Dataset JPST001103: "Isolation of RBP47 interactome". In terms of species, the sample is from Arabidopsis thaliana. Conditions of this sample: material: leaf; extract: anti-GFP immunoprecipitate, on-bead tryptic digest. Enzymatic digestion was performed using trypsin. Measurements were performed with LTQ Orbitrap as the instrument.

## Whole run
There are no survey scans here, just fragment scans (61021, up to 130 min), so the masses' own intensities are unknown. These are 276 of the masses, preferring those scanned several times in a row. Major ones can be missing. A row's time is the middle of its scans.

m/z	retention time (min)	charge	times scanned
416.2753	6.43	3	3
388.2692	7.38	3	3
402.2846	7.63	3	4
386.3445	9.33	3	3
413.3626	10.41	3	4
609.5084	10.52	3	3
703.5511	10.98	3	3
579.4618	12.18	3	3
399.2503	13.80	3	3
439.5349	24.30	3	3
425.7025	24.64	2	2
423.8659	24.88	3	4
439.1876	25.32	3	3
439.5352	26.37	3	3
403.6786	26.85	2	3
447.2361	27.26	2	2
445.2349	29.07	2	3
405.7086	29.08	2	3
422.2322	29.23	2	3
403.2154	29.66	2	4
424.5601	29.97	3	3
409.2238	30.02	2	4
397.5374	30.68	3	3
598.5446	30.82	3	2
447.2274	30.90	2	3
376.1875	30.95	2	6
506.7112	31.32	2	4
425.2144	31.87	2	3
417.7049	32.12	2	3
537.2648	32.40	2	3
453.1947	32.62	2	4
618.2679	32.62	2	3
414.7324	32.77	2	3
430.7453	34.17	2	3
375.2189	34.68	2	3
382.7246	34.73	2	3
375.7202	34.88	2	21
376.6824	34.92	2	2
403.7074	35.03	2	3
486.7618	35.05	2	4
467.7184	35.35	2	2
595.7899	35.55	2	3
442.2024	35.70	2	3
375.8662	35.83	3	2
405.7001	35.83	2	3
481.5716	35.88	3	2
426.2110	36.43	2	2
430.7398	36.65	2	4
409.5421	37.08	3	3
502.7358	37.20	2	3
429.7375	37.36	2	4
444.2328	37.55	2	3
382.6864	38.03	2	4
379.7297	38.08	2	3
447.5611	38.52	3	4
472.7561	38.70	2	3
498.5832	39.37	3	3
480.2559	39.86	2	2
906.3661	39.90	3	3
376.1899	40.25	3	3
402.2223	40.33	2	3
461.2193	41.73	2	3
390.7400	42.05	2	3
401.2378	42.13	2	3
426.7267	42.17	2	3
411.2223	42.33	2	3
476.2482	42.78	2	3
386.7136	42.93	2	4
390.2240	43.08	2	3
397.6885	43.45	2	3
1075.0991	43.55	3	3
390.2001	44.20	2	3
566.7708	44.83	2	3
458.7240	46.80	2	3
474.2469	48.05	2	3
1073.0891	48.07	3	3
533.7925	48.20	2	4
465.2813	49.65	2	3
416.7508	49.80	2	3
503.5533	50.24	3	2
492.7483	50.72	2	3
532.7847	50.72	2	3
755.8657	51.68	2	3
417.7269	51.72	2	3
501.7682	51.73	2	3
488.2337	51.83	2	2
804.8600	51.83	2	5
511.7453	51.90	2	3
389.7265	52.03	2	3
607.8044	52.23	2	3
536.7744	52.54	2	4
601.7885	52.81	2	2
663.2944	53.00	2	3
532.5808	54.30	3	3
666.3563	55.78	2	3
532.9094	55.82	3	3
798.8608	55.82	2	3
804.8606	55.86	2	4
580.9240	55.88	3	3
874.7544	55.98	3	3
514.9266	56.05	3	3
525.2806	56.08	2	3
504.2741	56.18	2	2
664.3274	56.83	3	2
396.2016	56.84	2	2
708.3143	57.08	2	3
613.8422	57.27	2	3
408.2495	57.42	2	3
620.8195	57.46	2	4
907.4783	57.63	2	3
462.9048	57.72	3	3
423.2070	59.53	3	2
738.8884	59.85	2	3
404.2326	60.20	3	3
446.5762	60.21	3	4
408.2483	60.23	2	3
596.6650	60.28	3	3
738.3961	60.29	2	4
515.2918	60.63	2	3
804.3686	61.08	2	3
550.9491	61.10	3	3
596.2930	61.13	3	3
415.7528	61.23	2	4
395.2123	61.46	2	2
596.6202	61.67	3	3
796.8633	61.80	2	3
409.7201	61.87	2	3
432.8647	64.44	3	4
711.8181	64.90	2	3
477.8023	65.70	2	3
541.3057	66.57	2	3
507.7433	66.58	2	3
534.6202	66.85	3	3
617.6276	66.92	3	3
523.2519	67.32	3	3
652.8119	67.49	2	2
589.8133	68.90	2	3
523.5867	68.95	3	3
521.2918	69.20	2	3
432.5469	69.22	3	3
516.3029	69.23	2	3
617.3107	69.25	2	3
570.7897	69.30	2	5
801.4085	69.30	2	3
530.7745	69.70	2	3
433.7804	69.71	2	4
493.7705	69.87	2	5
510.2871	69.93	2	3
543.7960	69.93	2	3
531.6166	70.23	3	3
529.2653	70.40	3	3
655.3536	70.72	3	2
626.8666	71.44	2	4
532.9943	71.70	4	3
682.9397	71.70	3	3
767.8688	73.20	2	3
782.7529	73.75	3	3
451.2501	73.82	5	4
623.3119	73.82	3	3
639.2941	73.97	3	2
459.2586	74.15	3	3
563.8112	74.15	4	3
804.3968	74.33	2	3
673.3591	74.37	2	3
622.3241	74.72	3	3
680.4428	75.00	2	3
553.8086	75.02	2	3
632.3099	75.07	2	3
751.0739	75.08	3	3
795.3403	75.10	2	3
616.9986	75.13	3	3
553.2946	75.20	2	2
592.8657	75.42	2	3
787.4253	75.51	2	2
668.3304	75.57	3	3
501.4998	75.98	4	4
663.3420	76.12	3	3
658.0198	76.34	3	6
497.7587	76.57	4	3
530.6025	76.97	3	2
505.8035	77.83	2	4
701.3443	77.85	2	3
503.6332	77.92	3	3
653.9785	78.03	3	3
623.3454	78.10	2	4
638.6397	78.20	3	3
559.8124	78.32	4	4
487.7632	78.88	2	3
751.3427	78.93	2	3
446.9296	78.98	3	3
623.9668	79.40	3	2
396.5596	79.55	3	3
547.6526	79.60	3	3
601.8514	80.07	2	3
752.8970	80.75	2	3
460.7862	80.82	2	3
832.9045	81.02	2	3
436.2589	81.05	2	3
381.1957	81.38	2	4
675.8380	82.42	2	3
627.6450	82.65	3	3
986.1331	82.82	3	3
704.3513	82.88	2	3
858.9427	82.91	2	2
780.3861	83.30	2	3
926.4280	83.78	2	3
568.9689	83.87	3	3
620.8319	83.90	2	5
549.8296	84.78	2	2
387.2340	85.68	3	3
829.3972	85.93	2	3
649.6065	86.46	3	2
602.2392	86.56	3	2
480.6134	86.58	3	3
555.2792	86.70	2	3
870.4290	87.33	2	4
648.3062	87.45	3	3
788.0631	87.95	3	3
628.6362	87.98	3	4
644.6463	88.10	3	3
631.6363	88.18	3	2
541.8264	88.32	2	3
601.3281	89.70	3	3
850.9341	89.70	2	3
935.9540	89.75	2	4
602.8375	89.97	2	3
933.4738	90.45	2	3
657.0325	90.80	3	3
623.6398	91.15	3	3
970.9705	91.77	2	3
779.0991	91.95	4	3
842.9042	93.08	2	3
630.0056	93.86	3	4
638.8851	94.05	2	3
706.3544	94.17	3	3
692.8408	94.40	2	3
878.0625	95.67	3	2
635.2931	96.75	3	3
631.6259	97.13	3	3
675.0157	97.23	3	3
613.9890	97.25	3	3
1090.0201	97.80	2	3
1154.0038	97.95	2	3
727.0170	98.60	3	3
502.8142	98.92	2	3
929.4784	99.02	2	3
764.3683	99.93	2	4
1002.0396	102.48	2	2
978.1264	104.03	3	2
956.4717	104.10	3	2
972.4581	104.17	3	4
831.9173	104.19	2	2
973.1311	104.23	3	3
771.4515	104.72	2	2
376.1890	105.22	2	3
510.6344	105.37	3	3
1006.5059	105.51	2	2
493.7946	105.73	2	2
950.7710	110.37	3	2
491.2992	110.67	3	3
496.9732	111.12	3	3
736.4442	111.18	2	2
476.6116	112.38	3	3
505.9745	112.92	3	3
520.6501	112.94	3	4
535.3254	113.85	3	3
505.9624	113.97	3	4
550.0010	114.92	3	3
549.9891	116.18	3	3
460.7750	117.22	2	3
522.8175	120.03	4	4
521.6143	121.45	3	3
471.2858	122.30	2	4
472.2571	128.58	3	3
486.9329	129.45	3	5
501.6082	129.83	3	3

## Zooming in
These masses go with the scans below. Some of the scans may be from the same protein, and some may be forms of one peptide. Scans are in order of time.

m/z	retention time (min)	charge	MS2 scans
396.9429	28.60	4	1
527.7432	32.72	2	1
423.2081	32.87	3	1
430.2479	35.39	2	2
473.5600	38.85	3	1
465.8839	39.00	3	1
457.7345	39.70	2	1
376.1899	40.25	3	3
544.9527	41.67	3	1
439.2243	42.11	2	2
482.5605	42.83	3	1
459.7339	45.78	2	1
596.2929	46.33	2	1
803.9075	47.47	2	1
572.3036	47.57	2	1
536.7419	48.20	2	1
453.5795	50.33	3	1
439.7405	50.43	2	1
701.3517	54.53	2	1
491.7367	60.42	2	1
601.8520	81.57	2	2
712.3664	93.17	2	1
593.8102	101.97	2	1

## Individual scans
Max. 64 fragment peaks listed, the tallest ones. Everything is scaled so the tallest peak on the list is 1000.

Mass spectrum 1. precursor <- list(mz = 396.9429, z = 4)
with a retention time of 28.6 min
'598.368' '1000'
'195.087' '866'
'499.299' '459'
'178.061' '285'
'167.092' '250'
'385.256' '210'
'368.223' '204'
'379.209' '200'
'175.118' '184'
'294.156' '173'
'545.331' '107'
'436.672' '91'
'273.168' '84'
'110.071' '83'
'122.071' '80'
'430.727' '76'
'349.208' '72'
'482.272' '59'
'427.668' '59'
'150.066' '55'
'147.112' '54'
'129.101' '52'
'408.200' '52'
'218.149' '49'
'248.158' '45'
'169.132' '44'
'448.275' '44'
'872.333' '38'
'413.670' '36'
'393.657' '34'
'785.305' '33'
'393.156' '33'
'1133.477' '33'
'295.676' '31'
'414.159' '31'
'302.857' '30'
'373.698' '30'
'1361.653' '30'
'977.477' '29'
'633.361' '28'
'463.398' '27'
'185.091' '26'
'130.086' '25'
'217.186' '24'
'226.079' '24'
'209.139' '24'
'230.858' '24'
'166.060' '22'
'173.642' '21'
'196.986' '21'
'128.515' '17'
Peptide: KHDDSSDSPAPVTTK
How sure: 0.99
Protein: H/ACA ribonucleoprotein complex subunit 4 (CBF5, Q9LD90)
Identified fragments: 110.071 is immonium H, 129.101 is y1-18, 130.086 is y1-17, 147.112 is y1, 185.091 is internal-SP, 195.087 is b5^3+, 248.158 is y2, 273.168 is y5^2+, 349.208 is y3, 393.156 is b7^2+, 427.668 is b8-18^2+, 436.672 is b8^2+, 448.275 is y4, 545.331 is y5, 785.305 is b7, 872.333 is b8
Probably mixed in: GHVNPIR [z=2] - 175.118 is y1, 294.156 is b3, 385.256 is y3, 408.200 is b4, 499.299 is y4, 598.368 is y5

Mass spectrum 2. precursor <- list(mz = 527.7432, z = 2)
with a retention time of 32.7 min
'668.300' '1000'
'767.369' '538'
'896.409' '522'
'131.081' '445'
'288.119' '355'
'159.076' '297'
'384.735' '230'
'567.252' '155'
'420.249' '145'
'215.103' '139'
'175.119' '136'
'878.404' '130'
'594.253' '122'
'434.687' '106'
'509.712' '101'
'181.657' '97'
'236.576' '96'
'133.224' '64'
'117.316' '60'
Peptide: SAEVTNYDR
How sure: 0.99
Protein: ATP-dependent zinc metalloprotease FTSH 3, mitochondrial (FTSH3, Q84WU8)
Identified fragments: 131.081 is a2, 159.076 is b2, 175.119 is y1, 288.119 is b3, 567.252 is y4, 668.300 is y5, 767.369 is y6, 878.404 is y7-18, 896.409 is y7

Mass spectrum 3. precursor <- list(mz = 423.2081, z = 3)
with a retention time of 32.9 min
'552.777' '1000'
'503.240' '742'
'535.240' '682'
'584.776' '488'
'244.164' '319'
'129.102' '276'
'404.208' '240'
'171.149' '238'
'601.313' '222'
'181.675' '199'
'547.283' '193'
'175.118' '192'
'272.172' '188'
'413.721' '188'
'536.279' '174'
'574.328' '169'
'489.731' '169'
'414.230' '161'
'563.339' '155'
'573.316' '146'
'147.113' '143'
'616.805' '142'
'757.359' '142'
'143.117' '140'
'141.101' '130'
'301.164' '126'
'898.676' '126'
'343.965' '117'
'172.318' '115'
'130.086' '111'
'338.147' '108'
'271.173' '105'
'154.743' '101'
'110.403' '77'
Peptide: VVM[Oxidation]DRDTYPR
How sure: 0.99
Protein: H/ACA ribonucleoprotein complex subunit 4 (CBF5, Q9LD90)
Identified fragments: 171.149 is a2, 175.118 is y1, 272.172 is y2, 404.208 is y6^2+, 503.240 is y8-64^2+, 535.240 is y8^2+, 536.279 is y4, 552.777 is y9-64^2+, 584.776 is y9^2+

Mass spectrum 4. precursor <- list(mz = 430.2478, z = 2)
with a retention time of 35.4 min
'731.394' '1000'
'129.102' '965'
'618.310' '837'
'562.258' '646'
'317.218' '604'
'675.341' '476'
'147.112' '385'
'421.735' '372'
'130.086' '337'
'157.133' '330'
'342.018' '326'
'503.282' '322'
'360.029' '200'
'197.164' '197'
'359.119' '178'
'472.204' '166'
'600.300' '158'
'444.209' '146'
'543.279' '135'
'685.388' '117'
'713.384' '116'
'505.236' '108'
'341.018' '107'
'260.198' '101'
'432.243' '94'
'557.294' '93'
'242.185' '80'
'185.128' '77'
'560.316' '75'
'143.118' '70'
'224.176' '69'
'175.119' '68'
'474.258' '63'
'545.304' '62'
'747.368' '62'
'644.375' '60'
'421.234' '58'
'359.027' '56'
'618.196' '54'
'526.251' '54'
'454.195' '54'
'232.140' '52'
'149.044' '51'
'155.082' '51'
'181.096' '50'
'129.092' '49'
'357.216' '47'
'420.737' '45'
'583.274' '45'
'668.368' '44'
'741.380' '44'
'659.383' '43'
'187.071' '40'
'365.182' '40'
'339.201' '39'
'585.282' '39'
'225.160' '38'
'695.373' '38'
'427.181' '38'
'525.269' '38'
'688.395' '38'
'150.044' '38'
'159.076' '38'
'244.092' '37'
Peptide: KLDNELK
How sure: 0.98
Protein: FCP1 homology domain-containing protein (C24_LOCUS19269, A0A5S9XWC5)
Identified fragments: 129.102 is y1-18, 130.086 is y1-17, 147.112 is y1, 224.176 is b2-18, 225.160 is b2-17, 242.185 is b2, 260.198 is y2, 339.201 is b3-18, 357.216 is b3, 359.119 is internal-DNE, 421.735 is precursor-17^2+, 472.204 is internal-LDNE, 503.282 is y4, 583.274 is b5-17, 600.300 is b5, 618.310 is y5, 685.388 is a6, 695.373 is b6-18, 713.384 is b6, 731.394 is y6

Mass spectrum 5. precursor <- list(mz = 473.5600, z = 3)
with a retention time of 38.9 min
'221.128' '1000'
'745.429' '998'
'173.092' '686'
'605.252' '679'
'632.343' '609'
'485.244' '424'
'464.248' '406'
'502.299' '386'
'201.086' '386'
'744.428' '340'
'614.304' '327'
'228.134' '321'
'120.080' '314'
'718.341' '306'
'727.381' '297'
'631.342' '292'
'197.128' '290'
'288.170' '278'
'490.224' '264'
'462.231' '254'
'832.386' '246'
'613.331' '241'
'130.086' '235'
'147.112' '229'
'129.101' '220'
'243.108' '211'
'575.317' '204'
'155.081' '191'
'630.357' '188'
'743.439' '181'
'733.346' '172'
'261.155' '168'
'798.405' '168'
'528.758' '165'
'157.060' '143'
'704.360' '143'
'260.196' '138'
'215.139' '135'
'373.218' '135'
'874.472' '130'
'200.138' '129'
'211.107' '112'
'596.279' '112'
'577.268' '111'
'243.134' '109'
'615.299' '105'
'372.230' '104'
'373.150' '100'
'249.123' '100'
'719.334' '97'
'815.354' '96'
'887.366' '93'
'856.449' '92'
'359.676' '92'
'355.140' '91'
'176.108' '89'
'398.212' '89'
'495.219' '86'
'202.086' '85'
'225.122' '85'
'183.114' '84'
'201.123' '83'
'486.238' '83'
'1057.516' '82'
Peptide: TFNSGNALESHNK
How sure: 0.99
Protein: Histone deacetylase HDT1 (HDT1, Q9FVE6)
Identified fragments: 120.080 is immonium F, 129.101 is y1-18, 130.086 is y1-17, 147.112 is y1, 221.128 is a2, 243.108 is internal-GNA, 249.123 is b2, 261.155 is y2, 398.212 is y3, 485.244 is y4, 528.758 is y10^2+, 577.268 is y11-17^2+, 596.279 is y5-18, 727.381 is y6, 798.405 is y7

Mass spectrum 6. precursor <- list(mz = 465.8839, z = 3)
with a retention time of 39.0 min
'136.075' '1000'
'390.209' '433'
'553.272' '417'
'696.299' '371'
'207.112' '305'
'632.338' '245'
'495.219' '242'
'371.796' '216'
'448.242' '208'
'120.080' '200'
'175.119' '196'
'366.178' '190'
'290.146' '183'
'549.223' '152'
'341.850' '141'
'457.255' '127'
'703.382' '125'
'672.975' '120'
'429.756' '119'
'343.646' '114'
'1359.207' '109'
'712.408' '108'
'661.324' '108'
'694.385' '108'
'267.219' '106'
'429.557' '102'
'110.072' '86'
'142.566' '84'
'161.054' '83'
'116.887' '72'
Peptide: LDHEPSYYSQR picked at isotope +1
How sure: 0.99
Protein: ATP-dependent zinc metalloprotease FTSH 3, mitochondrial (FTSH3, Q84WU8) (or a close relative)
Identified fragments: 110.072 is immonium H, 136.075 is immonium Y, 175.119 is y1, 366.178 is b3, 390.209 is y3, 495.219 is b4, 553.272 is y4

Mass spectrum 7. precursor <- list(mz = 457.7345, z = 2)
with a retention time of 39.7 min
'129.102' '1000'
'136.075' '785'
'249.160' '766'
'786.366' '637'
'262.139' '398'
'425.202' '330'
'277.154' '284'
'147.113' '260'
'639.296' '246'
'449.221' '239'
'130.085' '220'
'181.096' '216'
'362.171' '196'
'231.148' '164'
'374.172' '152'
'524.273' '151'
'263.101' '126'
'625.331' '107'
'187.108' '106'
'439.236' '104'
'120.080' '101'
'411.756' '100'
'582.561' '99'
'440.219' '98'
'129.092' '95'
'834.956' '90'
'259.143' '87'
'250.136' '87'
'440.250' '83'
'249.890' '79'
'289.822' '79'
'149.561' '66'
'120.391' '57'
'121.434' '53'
Peptide: KFDVYDK
How sure: 0.99
Protein: ABC transporter F family member 4 (ABCF4, Q9M1H3)
Identified fragments: 120.080 is immonium F, 129.102 is y1-18, 130.085 is y1-17, 136.075 is immonium Y, 147.113 is y1, 259.143 is b2-17, 262.139 is y2, 263.101 is internal-FD, 362.171 is internal-FDV, 374.172 is b3-17, 425.202 is y3, 449.221 is precursor-17^2+, 524.273 is y4, 639.296 is y5, 786.366 is y6

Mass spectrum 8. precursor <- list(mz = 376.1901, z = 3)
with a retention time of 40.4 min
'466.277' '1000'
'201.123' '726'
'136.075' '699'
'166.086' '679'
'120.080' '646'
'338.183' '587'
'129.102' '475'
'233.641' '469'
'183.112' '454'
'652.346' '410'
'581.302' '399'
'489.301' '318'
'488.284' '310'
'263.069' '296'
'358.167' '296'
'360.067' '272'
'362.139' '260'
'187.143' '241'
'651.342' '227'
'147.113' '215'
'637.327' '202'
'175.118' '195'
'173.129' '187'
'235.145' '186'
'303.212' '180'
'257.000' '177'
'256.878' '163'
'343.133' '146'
Peptide: VM[Oxidation]DLADYRK
How sure: 0.99
Protein: Nucleolar protein 56 (At1g56110, A0A178WNA8)
Identified fragments: 129.102 is y1-18, 136.075 is immonium Y, 147.113 is y1, 183.112 is b2-64, 233.641 is y3^2+, 303.212 is y2, 362.139 is b3, 466.277 is y3, 581.302 is y4, 652.346 is y5

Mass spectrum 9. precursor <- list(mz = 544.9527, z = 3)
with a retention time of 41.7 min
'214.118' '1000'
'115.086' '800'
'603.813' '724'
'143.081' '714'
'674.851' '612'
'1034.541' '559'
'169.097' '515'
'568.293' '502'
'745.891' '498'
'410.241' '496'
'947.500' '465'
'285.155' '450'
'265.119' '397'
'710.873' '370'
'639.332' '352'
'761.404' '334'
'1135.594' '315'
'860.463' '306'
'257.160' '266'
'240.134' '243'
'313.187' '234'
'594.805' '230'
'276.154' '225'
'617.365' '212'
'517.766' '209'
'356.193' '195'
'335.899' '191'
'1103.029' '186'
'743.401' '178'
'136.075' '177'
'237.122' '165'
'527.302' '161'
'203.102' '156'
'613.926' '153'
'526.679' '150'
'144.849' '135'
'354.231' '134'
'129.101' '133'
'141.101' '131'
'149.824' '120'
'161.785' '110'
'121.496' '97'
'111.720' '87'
Peptide: AAAAAAATSSVEVKEEK
How sure: 0.99
Protein: Eukaryotic translation initiation factor 5B (AT9943_LOCUS5686, A0A7G2E3E1)
Identified fragments: 115.086 is a2, 129.101 is y1-18, 143.081 is b2, 203.102 is y3^2+, 214.118 is b3, 257.160 is a4, 276.154 is y2, 285.155 is b4, 356.193 is b5, 517.766 is y9^2+, 568.293 is y10^2+, 594.805 is y11-18^2+, 603.813 is y11^2+, 639.332 is y12^2+, 674.851 is y13^2+, 743.401 is y6-18, 745.891 is y15^2+, 761.404 is y6, 860.463 is y7, 947.500 is y8, 1034.541 is y9, 1135.594 is y10

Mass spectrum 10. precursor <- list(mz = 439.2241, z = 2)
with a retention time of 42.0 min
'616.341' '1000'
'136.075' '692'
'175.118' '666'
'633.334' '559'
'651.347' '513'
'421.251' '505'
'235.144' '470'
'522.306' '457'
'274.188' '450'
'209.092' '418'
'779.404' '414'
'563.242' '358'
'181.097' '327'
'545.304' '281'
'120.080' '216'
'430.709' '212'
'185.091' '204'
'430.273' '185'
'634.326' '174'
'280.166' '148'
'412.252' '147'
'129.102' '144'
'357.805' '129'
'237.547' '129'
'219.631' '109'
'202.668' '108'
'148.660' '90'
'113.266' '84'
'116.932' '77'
Peptide: EPETFVR
How sure: 0.98
Protein: E3 ubiquitin-protein ligase UPL2 (UPL2, Q8H0T4) (or a close relative)
Identified fragments: 120.080 is immonium F, 175.118 is y1, 209.092 is b2-18, 274.188 is y2, 421.251 is y3, 430.709 is precursor-17^2+, 522.306 is y4, 633.334 is y5-18, 634.326 is y5-17, 651.347 is y5

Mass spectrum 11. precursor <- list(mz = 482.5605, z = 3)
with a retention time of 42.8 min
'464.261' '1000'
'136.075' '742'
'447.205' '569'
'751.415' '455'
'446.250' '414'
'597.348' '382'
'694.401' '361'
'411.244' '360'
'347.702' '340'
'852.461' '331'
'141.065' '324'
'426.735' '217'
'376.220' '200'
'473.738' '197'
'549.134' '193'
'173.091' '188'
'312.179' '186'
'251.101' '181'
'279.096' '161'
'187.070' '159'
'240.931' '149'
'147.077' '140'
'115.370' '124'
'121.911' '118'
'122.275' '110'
Peptide: ADYDETGPSVVHR
How sure: 0.99
Protein: Actin-related protein 7 (ARP7, Q8L4Y5)
Identified fragments: 136.075 is immonium Y, 187.070 is b2, 251.101 is internal-DY-28, 279.096 is internal-DY, 312.179 is y2, 347.702 is y6^2+, 376.220 is y7^2+, 411.244 is y3, 426.735 is y8^2+, 597.348 is y5, 694.401 is y6, 751.415 is y7, 852.461 is y8

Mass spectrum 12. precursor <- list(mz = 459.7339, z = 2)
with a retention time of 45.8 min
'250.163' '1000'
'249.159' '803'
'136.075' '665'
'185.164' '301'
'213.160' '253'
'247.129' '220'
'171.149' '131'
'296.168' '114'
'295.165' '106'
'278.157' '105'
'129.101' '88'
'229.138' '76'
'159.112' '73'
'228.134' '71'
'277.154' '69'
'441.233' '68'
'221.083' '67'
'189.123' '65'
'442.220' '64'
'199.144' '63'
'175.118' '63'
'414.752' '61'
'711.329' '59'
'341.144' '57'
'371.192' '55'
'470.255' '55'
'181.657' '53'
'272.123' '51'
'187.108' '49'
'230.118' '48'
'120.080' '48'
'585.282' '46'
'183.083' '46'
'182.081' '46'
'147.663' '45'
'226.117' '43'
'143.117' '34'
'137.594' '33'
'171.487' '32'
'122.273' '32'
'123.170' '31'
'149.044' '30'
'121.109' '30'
Peptide: unknown

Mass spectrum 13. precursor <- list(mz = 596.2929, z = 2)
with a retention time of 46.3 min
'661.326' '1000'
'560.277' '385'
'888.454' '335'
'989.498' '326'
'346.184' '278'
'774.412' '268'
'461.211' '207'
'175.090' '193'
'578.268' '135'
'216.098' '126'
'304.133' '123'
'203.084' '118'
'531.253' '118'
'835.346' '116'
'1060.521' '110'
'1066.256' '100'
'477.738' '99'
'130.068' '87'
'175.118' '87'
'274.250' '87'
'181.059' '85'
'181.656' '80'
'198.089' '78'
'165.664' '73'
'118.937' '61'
Peptide: MATNLTVDGNR
How sure: 0.99
Protein: hypothetical protein (AT9943_LOCUS21802, A0A7G2FJ54)
Identified fragments: 175.090 is a2, 175.118 is y1, 198.089 is internal-TN-18, 203.084 is b2, 216.098 is internal-TN, 304.133 is b3, 346.184 is y3, 461.211 is y4, 531.253 is b5, 560.277 is y5, 661.326 is y6, 774.412 is y7, 888.454 is y8, 989.498 is y9, 1060.521 is y10

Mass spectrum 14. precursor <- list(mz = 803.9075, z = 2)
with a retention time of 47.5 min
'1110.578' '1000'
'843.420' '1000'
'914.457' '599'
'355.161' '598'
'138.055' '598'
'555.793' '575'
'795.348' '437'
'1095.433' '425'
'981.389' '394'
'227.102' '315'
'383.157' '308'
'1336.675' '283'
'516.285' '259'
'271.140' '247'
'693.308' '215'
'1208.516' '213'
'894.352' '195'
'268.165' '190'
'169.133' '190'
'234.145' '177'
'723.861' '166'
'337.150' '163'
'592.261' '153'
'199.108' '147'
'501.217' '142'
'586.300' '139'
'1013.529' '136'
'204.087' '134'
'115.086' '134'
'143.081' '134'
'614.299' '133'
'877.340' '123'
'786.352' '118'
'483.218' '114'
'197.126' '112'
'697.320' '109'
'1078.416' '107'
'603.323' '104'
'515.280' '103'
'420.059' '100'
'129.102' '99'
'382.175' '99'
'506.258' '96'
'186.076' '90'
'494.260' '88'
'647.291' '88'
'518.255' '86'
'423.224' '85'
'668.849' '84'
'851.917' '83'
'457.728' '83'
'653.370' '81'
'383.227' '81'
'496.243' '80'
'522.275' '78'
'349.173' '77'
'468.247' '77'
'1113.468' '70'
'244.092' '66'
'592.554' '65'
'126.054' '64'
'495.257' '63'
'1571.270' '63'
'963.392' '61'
Peptide: AAQPEPVAPVENAGEK
How sure: 0.99
Protein: Eukaryotic translation initiation factor 5B (AT9943_LOCUS5686, A0A7G2E3E1)
Identified fragments: 115.086 is a2, 129.102 is y1-18, 143.081 is b2, 268.165 is internal-PVA, 271.140 is b3, 337.150 is internal-QPE-18, 355.161 is internal-QPE, 423.224 is internal-PEPV, 457.728 is y9^2+, 494.260 is internal-PEPVA, 518.255 is y5, 555.793 is y11^2+, 647.291 is y6, 723.861 is y14-18^2+, 843.420 is y8, 914.457 is y9, 1013.529 is y10, 1110.578 is y11, 1336.675 is y13

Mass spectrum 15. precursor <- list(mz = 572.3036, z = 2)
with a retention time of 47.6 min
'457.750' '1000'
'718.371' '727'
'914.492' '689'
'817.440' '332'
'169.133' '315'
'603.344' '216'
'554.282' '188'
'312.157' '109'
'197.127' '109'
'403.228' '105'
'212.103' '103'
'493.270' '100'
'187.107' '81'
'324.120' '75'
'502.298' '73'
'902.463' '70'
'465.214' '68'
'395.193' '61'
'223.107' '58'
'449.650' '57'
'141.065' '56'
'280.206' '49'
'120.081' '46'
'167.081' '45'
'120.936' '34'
Peptide: ASAPVDTVVER
How sure: 0.99
Protein: E3 ubiquitin-protein ligase UPL2 (UPL2, Q8H0T4)
Identified fragments: 141.065 is b2-18, 169.133 is internal-PV-28, 197.127 is internal-PV, 212.103 is b3-18, 312.157 is internal-PVD, 403.228 is y3, 457.750 is y8^2+, 493.270 is y9^2+, 502.298 is y4, 603.344 is y5, 718.371 is y6, 817.440 is y7, 914.492 is y8

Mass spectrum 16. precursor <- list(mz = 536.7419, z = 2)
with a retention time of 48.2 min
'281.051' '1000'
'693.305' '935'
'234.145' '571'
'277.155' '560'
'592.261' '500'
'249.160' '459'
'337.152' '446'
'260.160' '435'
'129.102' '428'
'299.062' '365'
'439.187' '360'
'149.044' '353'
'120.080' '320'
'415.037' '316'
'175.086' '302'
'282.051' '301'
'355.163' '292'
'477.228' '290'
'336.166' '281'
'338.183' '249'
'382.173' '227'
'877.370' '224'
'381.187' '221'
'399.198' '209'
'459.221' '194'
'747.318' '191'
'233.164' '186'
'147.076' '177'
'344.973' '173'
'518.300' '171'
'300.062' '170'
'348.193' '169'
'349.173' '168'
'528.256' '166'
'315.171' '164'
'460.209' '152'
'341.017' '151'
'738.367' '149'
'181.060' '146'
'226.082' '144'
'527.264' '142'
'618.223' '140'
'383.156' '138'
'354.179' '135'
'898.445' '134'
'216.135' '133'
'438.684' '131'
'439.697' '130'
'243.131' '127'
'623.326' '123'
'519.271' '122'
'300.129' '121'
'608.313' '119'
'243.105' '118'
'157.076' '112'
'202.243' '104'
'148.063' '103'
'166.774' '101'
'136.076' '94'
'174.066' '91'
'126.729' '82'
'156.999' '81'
Peptide: no confident match

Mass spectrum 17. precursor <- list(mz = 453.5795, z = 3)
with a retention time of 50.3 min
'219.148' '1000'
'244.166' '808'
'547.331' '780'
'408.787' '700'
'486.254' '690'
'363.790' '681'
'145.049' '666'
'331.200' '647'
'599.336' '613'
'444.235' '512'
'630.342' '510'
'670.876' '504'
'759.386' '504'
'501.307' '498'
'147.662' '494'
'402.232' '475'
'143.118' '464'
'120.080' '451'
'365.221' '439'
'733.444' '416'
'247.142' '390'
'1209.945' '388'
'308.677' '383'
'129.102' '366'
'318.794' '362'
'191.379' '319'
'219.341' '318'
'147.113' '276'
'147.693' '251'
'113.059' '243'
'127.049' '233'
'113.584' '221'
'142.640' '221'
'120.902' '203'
Peptide: KEEVIEEVASPK picked at isotope +1
How sure: 0.99
Protein: H/ACA ribonucleoprotein complex subunit 4 (CBF5, Q9LD90)
Identified fragments: 129.102 is y1-18, 147.113 is y1, 244.166 is y2, 331.200 is y3, 402.232 is y4, 486.254 is b4, 501.307 is y5, 599.336 is b5, 630.342 is y6, 759.386 is y7

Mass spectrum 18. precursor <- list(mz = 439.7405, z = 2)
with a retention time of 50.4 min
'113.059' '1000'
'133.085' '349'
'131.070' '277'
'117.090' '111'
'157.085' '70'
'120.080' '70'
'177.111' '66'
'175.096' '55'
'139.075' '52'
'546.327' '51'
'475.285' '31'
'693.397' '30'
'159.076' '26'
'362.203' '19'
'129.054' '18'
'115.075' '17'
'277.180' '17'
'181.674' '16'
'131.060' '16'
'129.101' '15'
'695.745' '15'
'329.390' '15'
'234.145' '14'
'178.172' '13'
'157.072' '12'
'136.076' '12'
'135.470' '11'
Peptide: GAQFLQSK
How sure: 0.75
Alternative assignments: none of these [0.25]
Protein: leucine--tRNA ligase (AT9943_LOCUS3502, A0A7G2E046), if the peptide is right
Identified fragments: 120.080 is immonium F, 129.101 is y1-18, 234.145 is y2, 362.203 is y3, 475.285 is y4

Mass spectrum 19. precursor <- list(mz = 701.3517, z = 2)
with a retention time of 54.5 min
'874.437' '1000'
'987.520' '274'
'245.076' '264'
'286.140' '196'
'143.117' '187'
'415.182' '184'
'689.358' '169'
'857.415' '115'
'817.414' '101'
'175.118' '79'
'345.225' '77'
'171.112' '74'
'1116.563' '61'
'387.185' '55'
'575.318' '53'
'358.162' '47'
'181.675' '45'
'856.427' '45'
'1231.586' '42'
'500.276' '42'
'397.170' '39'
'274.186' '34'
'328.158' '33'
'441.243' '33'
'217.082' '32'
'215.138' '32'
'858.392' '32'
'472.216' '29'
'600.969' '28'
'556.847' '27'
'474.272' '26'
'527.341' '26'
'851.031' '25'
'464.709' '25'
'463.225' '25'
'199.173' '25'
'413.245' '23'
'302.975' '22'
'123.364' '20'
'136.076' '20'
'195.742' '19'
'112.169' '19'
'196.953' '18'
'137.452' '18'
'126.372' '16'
Peptide: GLDEIGQNTEAVR
How sure: 0.99
Protein: Nucleolar protein 56 (At1g56110, A0A178WNA8)
Identified fragments: 143.117 is a2, 171.112 is b2, 175.118 is y1, 217.082 is internal-DE-28, 245.076 is internal-DE, 274.186 is y2, 286.140 is b3, 345.225 is y3, 358.162 is internal-LDE, 387.185 is a4, 397.170 is b4-18, 415.182 is b4, 474.272 is y4, 575.318 is y5, 689.358 is y6, 817.414 is y7, 856.427 is y8-18, 857.415 is y8-17, 874.437 is y8, 987.520 is y9, 1116.563 is y10, 1231.586 is y11

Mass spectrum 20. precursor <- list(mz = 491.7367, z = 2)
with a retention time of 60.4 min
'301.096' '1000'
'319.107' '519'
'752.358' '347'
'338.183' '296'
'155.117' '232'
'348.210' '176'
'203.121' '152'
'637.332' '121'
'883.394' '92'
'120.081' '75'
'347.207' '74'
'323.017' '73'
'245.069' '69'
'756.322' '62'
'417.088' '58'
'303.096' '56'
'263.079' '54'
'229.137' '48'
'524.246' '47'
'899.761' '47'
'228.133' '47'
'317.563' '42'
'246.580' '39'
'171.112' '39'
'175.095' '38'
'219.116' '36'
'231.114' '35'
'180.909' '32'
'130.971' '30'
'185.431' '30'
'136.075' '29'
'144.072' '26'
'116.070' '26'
Peptide: VMDLADYR
How sure: 0.99
Protein: Nucleolar protein 56 (At1g56110, A0A178WNA8)
Identified fragments: 136.075 is immonium Y, 203.121 is a2, 231.114 is b2, 338.183 is y2, 524.246 is y4, 637.332 is y5, 752.358 is y6, 883.394 is y7

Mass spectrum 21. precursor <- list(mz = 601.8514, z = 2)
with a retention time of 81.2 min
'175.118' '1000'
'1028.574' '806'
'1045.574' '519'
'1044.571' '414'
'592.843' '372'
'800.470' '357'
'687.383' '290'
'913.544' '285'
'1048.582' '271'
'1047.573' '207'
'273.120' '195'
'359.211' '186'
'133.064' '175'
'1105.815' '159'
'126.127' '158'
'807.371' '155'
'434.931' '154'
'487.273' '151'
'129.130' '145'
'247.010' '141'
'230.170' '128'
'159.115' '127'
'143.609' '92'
Peptide: not identified

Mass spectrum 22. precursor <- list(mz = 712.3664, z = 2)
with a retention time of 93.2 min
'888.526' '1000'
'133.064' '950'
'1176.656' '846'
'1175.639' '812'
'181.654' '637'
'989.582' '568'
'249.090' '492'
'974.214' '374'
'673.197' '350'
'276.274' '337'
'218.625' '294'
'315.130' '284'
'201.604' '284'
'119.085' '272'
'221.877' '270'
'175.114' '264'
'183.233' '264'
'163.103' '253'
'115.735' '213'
Peptide: TM[Oxidation]GETPVQYLLR
How sure: 0.90
Protein: ABC transporter F family member 4 (ABCF4, Q9M1H3)
Identified fragments: 249.090 is b2, 888.526 is y7, 989.582 is y8, 1175.639 is y10

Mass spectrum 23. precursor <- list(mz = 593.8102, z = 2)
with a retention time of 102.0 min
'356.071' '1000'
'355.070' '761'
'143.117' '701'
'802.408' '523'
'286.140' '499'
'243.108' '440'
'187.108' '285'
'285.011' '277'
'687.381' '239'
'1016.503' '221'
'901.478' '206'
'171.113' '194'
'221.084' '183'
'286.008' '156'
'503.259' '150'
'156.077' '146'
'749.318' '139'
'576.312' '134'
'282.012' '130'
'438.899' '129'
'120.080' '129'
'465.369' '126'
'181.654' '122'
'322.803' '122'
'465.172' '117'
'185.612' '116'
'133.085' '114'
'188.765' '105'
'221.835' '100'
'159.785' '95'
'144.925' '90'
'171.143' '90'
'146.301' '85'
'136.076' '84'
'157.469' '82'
Peptide: GLDVDALFISH
How sure: 0.99
Protein: Large ribosomal subunit protein uL22y (RPL17B, P51413) (or a close relative)
Identified fragments: 120.080 is immonium F, 143.117 is a2, 156.077 is y1, 171.113 is b2, 243.108 is y2, 286.140 is b3, 503.259 is y4, 687.381 is y6, 802.408 is y7, 901.478 is y8, 1016.503 is y9

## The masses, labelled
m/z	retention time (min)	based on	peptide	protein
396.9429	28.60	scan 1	KHDDSSDSPAPVTTK	CBF5
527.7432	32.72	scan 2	SAEVTNYDR	FTSH3
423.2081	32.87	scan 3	VVM[Oxidation]DRDTYPR	CBF5
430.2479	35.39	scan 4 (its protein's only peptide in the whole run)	KLDNELK	FCP1 homology domain-containing protein (A0A5S9XWC5) (rests on one peptide)
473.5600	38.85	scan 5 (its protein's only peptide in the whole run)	TFNSGNALESHNK	HDT1 (rests on one peptide)
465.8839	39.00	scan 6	LDHEPSYYSQR picked at isotope +1	FTSH3 (or a close relative)
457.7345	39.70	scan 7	KFDVYDK	ABCF4
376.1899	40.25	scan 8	VM[Oxidation]DLADYRK	Nucleolar protein 56 (A0A178WNA8)
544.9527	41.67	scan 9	AAAAAAATSSVEVKEEK	Eukaryotic translation initiation factor 5B (A0A7G2E3E1)
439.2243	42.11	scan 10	EPETFVR	UPL2 (or a close relative)
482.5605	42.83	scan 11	ADYDETGPSVVHR	ARP7
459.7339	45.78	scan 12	no label	-
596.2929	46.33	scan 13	MATNLTVDGNR	hypothetical protein (A0A7G2FJ54)
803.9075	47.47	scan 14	AAQPEPVAPVENAGEK	Eukaryotic translation initiation factor 5B (A0A7G2E3E1)
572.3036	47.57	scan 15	ASAPVDTVVER	UPL2
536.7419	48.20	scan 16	no label	-
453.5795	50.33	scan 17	KEEVIEEVASPK picked at isotope +1	CBF5
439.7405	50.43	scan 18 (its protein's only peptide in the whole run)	GAQFLQSK (uncertain)	leucine--tRNA ligase (A0A7G2E046), if the peptide is right (rests on one peptide)
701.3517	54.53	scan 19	GLDEIGQNTEAVR	Nucleolar protein 56 (A0A178WNA8)
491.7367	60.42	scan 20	VMDLADYR	Nucleolar protein 56 (A0A178WNA8)
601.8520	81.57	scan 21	no label	-
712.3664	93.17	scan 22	TM[Oxidation]GETPVQYLLR	ABCF4
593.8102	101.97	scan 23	GLDVDALFISH	RPL17B (or a close relative)

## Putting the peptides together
- Scans 1, 3 and 17: 3 peptides of H/ACA ribonucleoprotein complex subunit 4 (CBF5, Q9LD90). These scans cover residues 360-369, 443-457 and 506-517 of its 565 residues.
- Scans 2 and 6: 2 peptides of ATP-dependent zinc metalloprotease FTSH 3, mitochondrial (FTSH3, Q84WU8). These scans cover residues 510-520 and 764-772 of its 809 residues. 1 of the peptides could also come from a close relative.
- Scans 7 and 22: 2 peptides of ABC transporter F family member 4 (ABCF4, Q9M1H3). These scans cover residues 418-424 and 574-585 of its 723 residues.
- Scans 8, 19 and 20: 3 peptides of Nucleolar protein 56 (At1g56110, A0A178WNA8). These scans cover residues 20-32 and 274-282 of its 522 residues.
- Scans 9 and 14: 2 peptides of Eukaryotic translation initiation factor 5B (AT9943_LOCUS5686, A0A7G2E3E1). These scans cover residues 329-344 and 368-384 of its 1311 residues.
- Scans 10 and 15: 2 peptides of E3 ubiquitin-protein ligase UPL2 (UPL2, Q8H0T4). These scans cover residues 1202-1208 and 2408-2418 of its 3658 residues. 1 of the peptides could also come from a close relative.